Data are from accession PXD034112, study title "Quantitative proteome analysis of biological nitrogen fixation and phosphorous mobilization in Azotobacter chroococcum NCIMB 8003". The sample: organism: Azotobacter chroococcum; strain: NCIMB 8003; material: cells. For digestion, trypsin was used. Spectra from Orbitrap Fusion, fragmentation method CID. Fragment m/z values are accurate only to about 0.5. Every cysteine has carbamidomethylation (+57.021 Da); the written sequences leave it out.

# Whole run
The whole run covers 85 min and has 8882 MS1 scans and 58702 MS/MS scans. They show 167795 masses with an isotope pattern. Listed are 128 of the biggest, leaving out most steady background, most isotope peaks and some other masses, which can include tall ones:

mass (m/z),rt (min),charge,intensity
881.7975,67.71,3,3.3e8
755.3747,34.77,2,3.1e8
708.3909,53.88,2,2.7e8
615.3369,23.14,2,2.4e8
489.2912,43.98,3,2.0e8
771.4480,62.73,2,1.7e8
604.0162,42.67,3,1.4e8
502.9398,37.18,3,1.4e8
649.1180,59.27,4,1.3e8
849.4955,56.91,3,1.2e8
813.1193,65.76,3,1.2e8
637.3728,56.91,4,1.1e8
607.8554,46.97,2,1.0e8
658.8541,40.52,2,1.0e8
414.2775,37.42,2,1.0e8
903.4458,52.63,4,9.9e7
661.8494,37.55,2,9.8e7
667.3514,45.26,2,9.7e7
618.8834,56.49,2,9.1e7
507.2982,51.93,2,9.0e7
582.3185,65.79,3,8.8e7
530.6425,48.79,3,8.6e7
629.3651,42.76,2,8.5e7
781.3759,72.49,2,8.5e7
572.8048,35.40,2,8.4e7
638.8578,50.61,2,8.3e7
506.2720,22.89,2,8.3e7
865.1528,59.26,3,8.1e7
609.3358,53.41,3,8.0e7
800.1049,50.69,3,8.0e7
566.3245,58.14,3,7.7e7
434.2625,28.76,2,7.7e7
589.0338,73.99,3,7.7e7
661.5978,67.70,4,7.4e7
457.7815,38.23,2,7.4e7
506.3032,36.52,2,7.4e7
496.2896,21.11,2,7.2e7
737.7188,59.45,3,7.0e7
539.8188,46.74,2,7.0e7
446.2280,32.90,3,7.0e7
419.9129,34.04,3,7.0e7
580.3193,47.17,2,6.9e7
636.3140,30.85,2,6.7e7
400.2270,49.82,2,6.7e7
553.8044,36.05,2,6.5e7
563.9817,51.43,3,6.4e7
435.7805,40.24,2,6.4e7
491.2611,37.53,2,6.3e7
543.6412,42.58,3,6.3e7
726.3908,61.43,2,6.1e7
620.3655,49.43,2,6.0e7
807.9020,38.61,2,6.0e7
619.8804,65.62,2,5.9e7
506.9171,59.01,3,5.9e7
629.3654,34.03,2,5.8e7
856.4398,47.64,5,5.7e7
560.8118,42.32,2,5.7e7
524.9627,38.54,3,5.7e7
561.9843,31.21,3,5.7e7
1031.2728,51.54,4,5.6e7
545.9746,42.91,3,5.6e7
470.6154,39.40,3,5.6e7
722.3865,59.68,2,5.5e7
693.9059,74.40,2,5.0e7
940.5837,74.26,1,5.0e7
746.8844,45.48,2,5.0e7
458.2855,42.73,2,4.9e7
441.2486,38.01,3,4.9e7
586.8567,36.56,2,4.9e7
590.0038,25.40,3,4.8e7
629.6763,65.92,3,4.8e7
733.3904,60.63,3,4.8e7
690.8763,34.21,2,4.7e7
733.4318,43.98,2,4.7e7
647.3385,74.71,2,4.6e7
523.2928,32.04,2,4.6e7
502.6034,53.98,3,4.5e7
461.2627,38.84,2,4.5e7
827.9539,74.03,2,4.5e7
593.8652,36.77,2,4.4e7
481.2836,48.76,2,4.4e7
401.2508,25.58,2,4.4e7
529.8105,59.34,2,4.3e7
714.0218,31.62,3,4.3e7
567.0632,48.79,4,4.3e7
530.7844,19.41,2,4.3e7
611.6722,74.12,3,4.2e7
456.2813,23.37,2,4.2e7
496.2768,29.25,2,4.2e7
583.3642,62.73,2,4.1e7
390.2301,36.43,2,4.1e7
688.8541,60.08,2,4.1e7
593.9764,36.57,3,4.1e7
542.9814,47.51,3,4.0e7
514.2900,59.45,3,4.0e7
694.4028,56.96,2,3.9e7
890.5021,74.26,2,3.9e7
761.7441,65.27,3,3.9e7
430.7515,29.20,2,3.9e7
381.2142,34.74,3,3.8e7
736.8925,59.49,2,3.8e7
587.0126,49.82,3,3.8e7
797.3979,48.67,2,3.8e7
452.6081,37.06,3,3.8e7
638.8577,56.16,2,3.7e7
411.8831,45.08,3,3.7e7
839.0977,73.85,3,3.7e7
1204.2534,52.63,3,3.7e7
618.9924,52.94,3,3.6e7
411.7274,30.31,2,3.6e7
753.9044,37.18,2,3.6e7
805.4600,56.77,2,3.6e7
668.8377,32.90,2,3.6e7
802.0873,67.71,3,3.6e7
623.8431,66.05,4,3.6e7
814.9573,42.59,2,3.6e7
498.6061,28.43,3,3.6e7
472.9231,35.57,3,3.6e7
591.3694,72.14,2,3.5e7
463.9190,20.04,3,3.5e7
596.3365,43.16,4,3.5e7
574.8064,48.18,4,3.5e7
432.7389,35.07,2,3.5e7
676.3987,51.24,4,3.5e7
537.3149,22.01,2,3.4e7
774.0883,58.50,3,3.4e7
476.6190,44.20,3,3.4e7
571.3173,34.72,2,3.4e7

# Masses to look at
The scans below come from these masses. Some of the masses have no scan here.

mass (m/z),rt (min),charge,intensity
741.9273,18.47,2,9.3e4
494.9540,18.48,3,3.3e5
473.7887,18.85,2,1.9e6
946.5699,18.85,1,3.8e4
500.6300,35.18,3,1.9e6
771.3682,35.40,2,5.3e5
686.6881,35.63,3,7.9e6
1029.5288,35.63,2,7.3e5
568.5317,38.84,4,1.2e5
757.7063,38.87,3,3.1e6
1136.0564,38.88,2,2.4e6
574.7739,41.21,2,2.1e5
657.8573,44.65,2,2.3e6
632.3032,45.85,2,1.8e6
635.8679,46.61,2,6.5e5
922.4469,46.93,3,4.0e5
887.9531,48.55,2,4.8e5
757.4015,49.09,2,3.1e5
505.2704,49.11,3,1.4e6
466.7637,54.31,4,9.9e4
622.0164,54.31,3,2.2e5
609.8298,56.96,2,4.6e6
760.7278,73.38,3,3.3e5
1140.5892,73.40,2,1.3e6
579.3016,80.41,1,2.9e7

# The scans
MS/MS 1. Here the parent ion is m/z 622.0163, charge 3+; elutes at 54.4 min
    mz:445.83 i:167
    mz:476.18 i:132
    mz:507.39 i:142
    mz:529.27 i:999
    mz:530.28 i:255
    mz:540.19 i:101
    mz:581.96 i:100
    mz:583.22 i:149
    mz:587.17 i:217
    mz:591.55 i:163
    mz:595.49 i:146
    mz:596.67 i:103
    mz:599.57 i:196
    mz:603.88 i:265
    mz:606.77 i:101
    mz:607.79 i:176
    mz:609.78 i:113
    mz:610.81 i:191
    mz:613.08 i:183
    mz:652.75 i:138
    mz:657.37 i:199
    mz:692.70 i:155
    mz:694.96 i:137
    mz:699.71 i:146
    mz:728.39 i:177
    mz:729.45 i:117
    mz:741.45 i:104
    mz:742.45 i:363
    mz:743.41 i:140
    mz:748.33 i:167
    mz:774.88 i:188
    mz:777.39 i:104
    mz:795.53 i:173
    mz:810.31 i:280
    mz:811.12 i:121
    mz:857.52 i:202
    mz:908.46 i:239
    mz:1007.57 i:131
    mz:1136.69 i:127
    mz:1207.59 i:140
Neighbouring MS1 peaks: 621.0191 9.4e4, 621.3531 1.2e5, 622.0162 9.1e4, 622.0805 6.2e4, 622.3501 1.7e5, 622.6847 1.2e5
Ranked matches:
- RFGDFATLVEAKPVTGR [probable, 90%]
Peak assignments:
529.27: y5+
657.37: y6+
728.39: y7+
857.52: y8+
694.96: y13++
476.18: b4+
908.46: b8+
1007.57: b9+
1136.69: b10+
1207.59: b11+
777.39: b7-H2O+
595.49: b11-H2O++
530.28: y5+ isotope

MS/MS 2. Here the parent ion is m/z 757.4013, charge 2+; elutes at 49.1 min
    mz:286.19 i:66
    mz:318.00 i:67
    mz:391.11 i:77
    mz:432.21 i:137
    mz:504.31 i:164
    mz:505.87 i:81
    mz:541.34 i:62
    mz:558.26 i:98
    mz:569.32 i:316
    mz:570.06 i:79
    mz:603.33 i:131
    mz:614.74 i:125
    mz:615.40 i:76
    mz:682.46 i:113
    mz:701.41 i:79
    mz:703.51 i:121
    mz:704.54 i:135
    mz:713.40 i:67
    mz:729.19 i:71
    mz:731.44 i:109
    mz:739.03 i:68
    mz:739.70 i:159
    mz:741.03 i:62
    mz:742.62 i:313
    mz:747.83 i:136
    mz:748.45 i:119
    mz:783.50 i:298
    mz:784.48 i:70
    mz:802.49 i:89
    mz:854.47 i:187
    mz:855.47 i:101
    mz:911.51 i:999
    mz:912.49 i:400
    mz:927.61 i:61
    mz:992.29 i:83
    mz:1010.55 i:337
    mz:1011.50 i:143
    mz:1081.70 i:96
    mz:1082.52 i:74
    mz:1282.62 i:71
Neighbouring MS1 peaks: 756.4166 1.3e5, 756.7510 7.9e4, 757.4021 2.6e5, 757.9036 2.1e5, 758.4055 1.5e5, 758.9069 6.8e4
Ranked matches:
- LGDFAVGATLHAEGR [confident, 99%]
Peak assignments:
432.21: y4+
569.32: y5+
682.46: y6+
783.50: y7+
854.47: y8+
911.51: y9+
1010.55: y10+
505.87: y10++
1081.70: y11+
541.34: y11++
614.74: y12++
286.19: b3+
504.31: b5+
603.33: b6+
731.44: b8+
1282.62: b13+
713.40: b8-H2O+
927.61: b10-H2O+
748.45: prec-H2O++
784.48: y7+ isotope
855.47: y8+ isotope
912.49: y9+ isotope
1011.50: y10+ isotope

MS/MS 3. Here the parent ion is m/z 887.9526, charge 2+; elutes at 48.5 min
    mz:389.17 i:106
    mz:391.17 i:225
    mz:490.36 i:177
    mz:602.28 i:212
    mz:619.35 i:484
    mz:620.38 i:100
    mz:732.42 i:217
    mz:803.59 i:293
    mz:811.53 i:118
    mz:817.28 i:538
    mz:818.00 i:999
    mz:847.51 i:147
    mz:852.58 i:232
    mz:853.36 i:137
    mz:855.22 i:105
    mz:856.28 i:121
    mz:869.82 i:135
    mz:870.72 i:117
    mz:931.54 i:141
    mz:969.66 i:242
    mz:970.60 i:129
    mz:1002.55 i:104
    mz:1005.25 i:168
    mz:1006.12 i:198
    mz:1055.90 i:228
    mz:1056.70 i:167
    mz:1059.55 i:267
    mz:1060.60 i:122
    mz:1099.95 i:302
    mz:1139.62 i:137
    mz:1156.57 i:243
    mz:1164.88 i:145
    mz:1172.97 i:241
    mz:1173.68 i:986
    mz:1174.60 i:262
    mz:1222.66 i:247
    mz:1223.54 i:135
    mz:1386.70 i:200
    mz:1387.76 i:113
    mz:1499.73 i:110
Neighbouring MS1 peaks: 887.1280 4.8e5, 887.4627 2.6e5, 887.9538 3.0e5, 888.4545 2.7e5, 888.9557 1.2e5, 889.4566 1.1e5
Ranked matches:
- M(ox)QLNVNGAQAIEVSER [confident, 99%]
Peak assignments:
391.17: y3+
490.36: y4+
619.35: y5+
732.42: y6+
803.59: y7+
931.54: y8+
1002.55: y9+
1059.55: y10+
1173.68: y11+
1386.70: y13+
1499.73: y14+
389.17: b3+
602.28: b5+
1156.57: b11+
1139.62: b11-NH3+
620.38: y5+ isotope
1060.60: y10+ isotope
1174.60: y11+ isotope
1387.76: y13+ isotope

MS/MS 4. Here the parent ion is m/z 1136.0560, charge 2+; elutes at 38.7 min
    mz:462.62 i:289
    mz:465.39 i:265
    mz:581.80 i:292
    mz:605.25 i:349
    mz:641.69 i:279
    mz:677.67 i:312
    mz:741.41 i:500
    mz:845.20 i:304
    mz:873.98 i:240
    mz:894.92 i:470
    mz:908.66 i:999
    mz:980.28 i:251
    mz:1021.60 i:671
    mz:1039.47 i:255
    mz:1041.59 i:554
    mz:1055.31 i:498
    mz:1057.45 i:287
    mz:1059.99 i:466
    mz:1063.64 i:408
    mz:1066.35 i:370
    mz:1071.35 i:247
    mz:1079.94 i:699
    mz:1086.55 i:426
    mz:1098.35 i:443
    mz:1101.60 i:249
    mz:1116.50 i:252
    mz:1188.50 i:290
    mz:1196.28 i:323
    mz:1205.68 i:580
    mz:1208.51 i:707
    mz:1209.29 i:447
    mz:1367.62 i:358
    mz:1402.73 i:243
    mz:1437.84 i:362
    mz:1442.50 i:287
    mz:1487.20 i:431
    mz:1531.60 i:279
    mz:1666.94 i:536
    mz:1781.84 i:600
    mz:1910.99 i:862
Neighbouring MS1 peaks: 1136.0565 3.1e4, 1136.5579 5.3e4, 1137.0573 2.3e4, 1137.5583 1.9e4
Ranked matches:
- SAAPASGKAEPVAASAASAADEPSAS [probable, 90%]
Peak assignments:
605.25: y6+
1063.64: y12+
1205.68: y14+
1021.60: y23++
1057.45: y24++
741.41: b9+
1208.51: b14+
1437.84: b17+
1666.94: b20+
1781.84: b21+
1910.99: b22+
1116.50: y13-H2O+

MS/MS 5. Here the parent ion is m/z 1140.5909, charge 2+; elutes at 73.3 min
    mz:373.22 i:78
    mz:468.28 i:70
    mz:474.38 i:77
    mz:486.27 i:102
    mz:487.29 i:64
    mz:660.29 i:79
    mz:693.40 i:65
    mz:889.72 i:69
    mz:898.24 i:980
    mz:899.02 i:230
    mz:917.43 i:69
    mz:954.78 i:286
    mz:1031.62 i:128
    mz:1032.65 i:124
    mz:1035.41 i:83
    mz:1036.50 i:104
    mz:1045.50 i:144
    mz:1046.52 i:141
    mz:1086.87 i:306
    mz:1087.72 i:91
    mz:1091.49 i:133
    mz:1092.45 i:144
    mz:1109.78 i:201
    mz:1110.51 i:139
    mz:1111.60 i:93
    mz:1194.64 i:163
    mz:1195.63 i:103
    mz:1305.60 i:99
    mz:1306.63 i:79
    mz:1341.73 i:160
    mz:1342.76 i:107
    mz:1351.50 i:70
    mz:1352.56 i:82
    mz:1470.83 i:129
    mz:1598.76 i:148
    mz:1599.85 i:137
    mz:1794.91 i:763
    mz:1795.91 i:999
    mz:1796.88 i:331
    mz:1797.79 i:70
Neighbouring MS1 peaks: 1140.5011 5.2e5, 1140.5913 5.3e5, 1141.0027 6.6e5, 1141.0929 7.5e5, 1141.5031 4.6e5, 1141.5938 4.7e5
Ranked matches:
- SEGVIPVEQFYNEQGELTIK [confident, 99%]
Peak assignments:
474.38: y4+
660.29: y6+
917.43: y8+
1031.62: y9+
1194.64: y10+
1341.73: y11+
1598.76: y13+
1794.91: y15+
898.24: y15++
954.78: y16++
373.22: b4+
486.27: b5+
468.28: b5-H2O+
1195.63: y10+ isotope
1342.76: y11+ isotope
1599.85: y13+ isotope
1795.91: y15+ isotope

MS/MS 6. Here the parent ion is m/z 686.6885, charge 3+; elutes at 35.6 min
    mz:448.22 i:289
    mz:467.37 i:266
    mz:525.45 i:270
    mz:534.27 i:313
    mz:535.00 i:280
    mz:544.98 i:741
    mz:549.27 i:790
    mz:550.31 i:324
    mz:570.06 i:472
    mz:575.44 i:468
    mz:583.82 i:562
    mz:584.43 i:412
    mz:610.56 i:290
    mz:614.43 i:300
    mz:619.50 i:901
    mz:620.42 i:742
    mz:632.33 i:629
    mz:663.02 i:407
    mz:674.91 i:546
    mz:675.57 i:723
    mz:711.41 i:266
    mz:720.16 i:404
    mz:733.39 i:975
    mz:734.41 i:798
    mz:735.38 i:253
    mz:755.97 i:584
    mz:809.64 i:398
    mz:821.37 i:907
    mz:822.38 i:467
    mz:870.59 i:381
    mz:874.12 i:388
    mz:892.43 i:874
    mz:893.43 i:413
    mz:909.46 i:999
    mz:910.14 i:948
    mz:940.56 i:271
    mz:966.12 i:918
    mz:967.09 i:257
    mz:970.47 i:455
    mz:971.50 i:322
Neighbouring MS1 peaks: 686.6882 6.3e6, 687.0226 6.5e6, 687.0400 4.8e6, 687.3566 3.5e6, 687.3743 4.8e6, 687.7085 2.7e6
Ranked matches:
- VSTRGLGPDSPVASNATESGR [confident, 99%]
Peak assignments:
448.22: y4+
549.27: y5+
821.37: y8+
892.43: y9+
544.98: y11++
614.43: b6+
970.47: b10+
534.27: b11++
583.82: b12++
619.50: b13++
663.02: b14++
720.16: b15++
870.59: b18++
525.45: b11-H2O++
610.56: b13-H2O++
550.31: y5+ isotope
822.38: y8+ isotope
893.43: y9+ isotope
971.50: b10+ isotope

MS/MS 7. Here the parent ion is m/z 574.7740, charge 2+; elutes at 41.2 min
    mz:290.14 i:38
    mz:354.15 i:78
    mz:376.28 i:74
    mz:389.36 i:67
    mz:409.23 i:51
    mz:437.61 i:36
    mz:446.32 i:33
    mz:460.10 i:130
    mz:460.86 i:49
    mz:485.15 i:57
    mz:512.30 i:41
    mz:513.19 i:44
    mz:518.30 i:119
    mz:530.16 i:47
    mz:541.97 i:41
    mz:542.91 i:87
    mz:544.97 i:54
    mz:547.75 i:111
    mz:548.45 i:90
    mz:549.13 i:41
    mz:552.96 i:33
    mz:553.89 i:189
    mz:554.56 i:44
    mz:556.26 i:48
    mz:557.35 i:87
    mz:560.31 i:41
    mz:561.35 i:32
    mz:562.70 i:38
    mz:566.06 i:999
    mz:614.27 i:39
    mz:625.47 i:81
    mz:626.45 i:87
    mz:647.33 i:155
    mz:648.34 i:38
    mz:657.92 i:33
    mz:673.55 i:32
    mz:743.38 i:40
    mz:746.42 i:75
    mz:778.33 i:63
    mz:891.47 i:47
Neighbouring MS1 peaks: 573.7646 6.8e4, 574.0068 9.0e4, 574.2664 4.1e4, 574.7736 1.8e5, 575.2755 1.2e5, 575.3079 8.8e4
Ranked matches:
- QELMEEVDR [confident, 99%]
Peak assignments:
290.14: y2+
389.36: y3+
518.30: y4+
647.33: y5+
778.33: y6+
891.47: y7+
446.32: y7++
354.15: b3-NH3+
485.15: b4-NH3+
614.27: b5-NH3+
743.38: b6-NH3+
566.06: prec-H2O++
648.34: y5+ isotope

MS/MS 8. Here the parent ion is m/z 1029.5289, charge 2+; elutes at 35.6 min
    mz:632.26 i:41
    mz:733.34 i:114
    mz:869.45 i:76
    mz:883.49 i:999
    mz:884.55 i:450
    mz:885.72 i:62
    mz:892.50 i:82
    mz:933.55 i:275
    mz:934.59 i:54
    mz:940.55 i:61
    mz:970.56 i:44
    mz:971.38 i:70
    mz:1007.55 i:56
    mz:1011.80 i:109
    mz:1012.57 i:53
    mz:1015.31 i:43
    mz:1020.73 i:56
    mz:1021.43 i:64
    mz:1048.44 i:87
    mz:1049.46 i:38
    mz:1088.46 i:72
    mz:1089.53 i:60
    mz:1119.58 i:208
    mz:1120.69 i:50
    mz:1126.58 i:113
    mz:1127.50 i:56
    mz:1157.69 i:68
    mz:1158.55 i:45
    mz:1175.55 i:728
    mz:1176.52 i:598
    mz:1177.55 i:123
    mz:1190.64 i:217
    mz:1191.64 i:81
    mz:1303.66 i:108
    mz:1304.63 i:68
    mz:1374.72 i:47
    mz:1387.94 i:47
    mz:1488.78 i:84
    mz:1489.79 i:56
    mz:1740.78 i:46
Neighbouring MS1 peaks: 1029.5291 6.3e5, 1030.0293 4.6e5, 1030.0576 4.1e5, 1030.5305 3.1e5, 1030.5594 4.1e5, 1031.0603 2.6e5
Ranked matches:
- VSTRGLGPDSPVASNATESGR [probable, 90%]
Peak assignments:
892.50: y9+
1088.46: y11+
1175.55: y12+
883.49: b9+
970.56: b10+
1157.69: y12-H2O+
933.55: b20-H2O++
1020.73: prec-H2O++
884.55: b9+ isotope
1089.53: y11+ isotope
1176.52: y12+ isotope

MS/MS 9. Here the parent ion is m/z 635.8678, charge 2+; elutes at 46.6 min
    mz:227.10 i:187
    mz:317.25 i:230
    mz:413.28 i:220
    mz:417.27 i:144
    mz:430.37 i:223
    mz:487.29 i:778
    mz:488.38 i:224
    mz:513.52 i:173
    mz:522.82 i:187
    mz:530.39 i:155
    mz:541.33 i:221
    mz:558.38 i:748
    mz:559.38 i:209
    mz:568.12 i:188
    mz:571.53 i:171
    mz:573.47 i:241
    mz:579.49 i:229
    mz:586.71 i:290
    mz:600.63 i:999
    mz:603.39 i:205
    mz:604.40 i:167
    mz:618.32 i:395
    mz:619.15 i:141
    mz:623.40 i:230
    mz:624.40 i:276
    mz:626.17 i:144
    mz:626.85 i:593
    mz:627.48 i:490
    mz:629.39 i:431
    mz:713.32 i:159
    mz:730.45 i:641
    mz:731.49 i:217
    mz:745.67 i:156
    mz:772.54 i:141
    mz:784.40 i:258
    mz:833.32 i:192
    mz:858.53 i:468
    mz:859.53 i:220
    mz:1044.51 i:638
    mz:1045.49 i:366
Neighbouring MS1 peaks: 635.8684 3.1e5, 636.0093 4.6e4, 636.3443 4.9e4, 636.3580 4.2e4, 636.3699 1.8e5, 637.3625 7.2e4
Ranked matches:
- LLGEQTAAGLAAR [confident, 99%]
Peak assignments:
317.25: y3+
430.37: y4+
487.29: y5+
558.38: y6+
629.39: y7+
730.45: y8+
858.53: y9+
1044.51: y11+
522.82: y11++
579.49: y12++
227.10: b2+
413.28: b4+
541.33: b5+
713.32: b7+
784.40: b8+
624.40: b6-H2O+
626.85: prec-H2O++
488.38: y5+ isotope
559.38: y6+ isotope
731.49: y8+ isotope
859.53: y9+ isotope
1045.49: y11+ isotope

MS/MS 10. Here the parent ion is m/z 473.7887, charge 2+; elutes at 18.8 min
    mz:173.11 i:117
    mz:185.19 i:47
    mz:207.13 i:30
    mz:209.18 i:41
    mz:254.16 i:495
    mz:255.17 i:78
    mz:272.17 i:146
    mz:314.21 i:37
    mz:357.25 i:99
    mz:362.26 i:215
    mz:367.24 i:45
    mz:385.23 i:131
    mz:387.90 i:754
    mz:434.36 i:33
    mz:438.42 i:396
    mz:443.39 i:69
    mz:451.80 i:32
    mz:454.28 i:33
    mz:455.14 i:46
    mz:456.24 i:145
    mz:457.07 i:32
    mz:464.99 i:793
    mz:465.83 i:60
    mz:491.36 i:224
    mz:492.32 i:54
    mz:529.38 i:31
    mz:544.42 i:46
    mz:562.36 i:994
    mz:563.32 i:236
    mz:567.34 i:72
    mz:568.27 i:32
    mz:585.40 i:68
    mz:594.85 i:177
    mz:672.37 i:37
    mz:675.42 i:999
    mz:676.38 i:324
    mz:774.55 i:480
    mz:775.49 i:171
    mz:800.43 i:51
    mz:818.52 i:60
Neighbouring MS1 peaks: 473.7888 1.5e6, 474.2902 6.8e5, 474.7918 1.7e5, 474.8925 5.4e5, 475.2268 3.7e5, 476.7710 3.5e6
Ranked matches:
- ATVLAESKK [confident, 99%]
Peak assignments:
362.26: y3+
491.36: y4+
562.36: y5+
675.42: y6+
774.55: y7+
387.90: y7++
438.42: y8++
173.11: b2+
272.17: b3+
385.23: b4+
456.24: b5+
585.40: b6+
672.37: b7+
800.43: b8+
544.42: y5-H2O+
254.16: b3-H2O+
367.24: b4-H2O+
567.34: b6-H2O+
357.25: a4+
464.99: prec-H2O++
457.07: b5+ isotope
492.32: y4+ isotope
563.32: y5+ isotope
568.27: b6-H2O+ isotope
676.38: y6+ isotope
775.49: y7+ isotope

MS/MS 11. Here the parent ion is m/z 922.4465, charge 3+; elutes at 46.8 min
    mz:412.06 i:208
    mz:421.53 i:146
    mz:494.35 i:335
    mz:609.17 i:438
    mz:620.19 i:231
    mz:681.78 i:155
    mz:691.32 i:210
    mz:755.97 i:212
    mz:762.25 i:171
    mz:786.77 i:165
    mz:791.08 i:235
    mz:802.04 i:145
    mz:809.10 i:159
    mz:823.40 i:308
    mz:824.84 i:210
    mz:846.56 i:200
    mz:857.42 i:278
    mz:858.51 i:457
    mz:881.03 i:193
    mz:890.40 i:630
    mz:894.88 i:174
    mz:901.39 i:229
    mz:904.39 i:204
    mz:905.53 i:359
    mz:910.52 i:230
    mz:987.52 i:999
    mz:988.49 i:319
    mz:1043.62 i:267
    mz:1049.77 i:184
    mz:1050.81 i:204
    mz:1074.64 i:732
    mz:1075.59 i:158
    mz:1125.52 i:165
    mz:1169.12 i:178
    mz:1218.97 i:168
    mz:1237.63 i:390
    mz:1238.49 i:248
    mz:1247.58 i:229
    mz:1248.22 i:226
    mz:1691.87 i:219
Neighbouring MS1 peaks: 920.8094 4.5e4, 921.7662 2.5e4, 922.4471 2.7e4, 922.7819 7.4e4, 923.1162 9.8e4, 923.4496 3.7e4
Ranked matches:
- TGIGTSYEQYKDGQYSPQAATGEVSK [probable, 90%]
Peak assignments:
620.19: y6+
691.32: y7+
762.25: y8+
890.40: y9+
987.52: y10+
494.35: y10++
1074.64: y11+
1237.63: y12+
1043.62: y19++
1125.52: y20++
1218.97: y22++
1247.58: y23++
1691.87: b15+
846.56: b15++
755.97: b14-H2O++
881.03: b16-H2O++
988.49: y10+ isotope
1075.59: y11+ isotope
1238.49: y12+ isotope

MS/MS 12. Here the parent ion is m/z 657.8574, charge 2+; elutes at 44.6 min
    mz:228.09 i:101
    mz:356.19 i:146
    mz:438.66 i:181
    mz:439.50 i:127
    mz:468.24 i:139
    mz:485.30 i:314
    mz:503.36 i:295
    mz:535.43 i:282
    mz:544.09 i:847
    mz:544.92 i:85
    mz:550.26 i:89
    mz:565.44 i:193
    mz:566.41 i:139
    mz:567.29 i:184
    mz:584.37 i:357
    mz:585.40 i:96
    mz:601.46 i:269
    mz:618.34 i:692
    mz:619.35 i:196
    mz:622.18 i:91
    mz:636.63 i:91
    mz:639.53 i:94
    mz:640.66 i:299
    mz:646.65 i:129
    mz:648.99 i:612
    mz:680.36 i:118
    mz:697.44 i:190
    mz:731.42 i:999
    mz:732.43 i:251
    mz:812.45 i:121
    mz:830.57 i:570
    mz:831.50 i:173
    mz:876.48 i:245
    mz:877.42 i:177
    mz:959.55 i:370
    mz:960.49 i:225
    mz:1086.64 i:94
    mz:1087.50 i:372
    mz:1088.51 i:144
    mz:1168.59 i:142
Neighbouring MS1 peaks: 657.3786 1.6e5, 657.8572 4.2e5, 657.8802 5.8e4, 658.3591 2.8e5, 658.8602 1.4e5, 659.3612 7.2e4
Ranked matches:
- LNQEVLDEVQK [confident, 99%]
Peak assignments:
503.36: y4+
618.34: y5+
731.42: y6+
830.57: y7+
959.55: y8+
1087.50: y9+
544.09: y9++
601.46: y10++
228.09: b2+
356.19: b3+
485.30: b4+
584.37: b5+
697.44: b6+
812.45: b7+
1168.59: b10+
535.43: y9-H2O++
468.24: b4-NH3+
567.29: b5-NH3+
680.36: b6-NH3+
648.99: prec-H2O++
585.40: b5+ isotope
619.35: y5+ isotope
732.43: y6+ isotope
831.50: y7+ isotope
960.49: y8+ isotope
1088.51: y9+ isotope

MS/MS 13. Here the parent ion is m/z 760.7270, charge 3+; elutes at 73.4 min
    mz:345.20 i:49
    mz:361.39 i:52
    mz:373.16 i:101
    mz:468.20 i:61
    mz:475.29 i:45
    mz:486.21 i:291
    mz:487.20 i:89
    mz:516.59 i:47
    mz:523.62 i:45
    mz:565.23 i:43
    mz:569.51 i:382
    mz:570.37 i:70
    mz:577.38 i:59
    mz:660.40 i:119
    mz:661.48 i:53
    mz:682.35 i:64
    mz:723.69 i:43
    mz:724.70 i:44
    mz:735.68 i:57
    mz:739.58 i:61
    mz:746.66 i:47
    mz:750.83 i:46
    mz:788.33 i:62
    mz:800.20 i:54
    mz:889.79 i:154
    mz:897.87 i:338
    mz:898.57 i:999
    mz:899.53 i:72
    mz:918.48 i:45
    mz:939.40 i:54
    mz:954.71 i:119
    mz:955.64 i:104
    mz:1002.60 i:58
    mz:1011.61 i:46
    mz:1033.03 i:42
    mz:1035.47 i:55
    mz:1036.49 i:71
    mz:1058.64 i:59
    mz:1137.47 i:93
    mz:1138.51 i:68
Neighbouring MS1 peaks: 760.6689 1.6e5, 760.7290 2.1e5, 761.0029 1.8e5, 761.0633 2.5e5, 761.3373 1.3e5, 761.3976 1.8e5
The same neutral mass as scan 5, at another charge and at about the same time. Recurring here: scan 5's b4+, b5+, y6+, y15++ and y16++.
Ranked matches:
- SEGVIPVEQFYNEQGELTIK [confident, 99%]
Peak assignments:
660.40: y6+
788.33: y7+
897.87: y15++
954.71: y16++
373.16: b4+
486.21: b5+
682.35: b7+
939.40: b9+
468.20: b5-H2O+
565.23: b6-H2O+
487.20: b5+ isotope
661.48: y6+ isotope

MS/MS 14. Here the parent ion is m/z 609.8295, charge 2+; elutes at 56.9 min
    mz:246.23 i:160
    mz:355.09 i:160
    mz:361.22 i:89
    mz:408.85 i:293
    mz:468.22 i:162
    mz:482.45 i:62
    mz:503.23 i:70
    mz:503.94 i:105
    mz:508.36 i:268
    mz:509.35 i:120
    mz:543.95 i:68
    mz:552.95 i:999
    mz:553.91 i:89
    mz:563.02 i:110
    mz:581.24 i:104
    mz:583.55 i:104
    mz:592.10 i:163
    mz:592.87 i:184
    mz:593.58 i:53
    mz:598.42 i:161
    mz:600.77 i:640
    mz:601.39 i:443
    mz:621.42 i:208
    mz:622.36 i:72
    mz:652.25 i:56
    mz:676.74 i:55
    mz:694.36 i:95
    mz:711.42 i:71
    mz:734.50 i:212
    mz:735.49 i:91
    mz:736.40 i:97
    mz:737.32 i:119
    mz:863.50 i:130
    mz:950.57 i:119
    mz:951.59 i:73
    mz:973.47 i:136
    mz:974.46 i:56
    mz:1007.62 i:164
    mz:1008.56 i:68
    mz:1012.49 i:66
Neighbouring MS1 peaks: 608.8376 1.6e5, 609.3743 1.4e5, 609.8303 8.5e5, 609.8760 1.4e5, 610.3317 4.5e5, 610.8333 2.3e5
Ranked matches:
- NPGSEIIFDVK [confident, 99%]
Peak assignments:
246.23: y2+
361.22: y3+
508.36: y4+
621.42: y5+
734.50: y6+
863.50: y7+
950.57: y8+
1007.62: y9+
552.95: y10++
598.42: b6+
711.42: b7+
973.47: b9+
543.95: y10-H2O++
468.22: b5-NH3+
581.24: b6-NH3+
694.36: b7-NH3+
600.77: prec-H2O++
509.35: y4+ isotope
622.36: y5+ isotope
735.49: y6+ isotope
951.59: y8+ isotope
974.46: b9+ isotope
1008.56: y9+ isotope

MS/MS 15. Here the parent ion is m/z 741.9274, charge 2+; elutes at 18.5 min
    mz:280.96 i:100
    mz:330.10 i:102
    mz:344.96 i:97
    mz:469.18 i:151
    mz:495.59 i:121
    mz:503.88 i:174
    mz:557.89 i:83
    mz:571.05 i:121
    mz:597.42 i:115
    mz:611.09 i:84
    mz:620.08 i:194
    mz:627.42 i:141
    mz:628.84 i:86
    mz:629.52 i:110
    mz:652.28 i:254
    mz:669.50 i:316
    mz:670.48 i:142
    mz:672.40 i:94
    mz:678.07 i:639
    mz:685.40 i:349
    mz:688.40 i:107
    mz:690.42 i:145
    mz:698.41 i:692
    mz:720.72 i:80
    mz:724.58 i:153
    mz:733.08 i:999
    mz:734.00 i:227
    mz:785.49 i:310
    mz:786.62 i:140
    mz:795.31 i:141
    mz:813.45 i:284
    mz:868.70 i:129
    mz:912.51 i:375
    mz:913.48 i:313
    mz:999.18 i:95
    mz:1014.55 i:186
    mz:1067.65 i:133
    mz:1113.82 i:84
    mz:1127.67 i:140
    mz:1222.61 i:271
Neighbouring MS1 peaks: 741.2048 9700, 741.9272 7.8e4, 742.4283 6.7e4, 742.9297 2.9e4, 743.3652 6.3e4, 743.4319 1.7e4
Ranked matches:
- ILESKVDTKAHNK [confident, 99%]
Peak assignments:
469.18: y4+
597.42: y5+
698.41: y6+
813.45: y7+
912.51: y8+
1127.67: y10+
628.84: y11++
685.40: y12++
670.48: b6+
785.49: b7+
1014.55: b9+
1222.61: b11+
1067.65: b10-H2O+
733.08: prec-H2O++
786.62: b7+ isotope

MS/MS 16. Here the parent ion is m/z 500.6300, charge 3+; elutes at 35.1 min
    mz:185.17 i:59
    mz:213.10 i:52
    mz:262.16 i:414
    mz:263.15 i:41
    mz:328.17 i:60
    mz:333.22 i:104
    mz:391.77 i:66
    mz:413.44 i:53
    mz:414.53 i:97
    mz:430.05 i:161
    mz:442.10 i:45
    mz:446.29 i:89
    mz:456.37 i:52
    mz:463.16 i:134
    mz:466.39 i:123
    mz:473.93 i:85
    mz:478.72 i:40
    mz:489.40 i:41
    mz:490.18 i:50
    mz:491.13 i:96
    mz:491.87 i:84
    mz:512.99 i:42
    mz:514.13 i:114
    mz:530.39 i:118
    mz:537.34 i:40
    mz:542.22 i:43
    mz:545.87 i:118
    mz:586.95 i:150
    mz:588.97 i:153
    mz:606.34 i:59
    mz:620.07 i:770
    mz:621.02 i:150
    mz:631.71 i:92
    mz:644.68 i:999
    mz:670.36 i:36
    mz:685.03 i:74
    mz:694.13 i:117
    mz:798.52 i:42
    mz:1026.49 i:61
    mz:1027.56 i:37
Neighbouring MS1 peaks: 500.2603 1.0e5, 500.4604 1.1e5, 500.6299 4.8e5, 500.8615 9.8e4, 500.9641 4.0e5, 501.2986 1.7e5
Ranked matches:
- IVDIKGREVLDSR [confident, 99%]
Peak assignments:
262.16: y2+
490.18: y4+
466.39: y8++
530.39: y9++
586.95: y10++
644.68: y11++
430.05: y11+++
694.13: y12++
463.16: y12+++
213.10: b2+
328.17: b3+
456.37: b8++
620.07: b11++
685.03: y12-H2O++
185.17: a2+

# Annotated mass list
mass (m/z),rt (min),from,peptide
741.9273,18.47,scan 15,ILESKVDTKAHNK
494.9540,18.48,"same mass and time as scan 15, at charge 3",ILESKVDTKAHNK
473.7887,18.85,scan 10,ATVLAESKK
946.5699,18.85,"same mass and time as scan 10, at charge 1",ATVLAESKK
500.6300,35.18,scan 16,IVDIKGREVLDSR
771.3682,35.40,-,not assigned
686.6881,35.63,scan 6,VSTRGLGPDSPVASNATESGR
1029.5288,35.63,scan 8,VSTRGLGPDSPVASNATESGR
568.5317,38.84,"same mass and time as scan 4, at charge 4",SAAPASGKAEPVAASAASAADEPSAS
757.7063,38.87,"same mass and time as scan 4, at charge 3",SAAPASGKAEPVAASAASAADEPSAS
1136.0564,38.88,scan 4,SAAPASGKAEPVAASAASAADEPSAS
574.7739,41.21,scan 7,QELMEEVDR
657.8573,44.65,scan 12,LNQEVLDEVQK
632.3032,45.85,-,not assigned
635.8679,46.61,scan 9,LLGEQTAAGLAAR
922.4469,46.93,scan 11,TGIGTSYEQYKDGQYSPQAATGEVSK
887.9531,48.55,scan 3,M(ox)QLNVNGAQAIEVSER
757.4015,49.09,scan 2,LGDFAVGATLHAEGR
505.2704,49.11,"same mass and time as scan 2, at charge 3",LGDFAVGATLHAEGR
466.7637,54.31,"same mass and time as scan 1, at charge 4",RFGDFATLVEAKPVTGR
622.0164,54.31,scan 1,RFGDFATLVEAKPVTGR
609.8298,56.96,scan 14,NPGSEIIFDVK
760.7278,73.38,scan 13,SEGVIPVEQFYNEQGELTIK
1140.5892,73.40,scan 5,SEGVIPVEQFYNEQGELTIK
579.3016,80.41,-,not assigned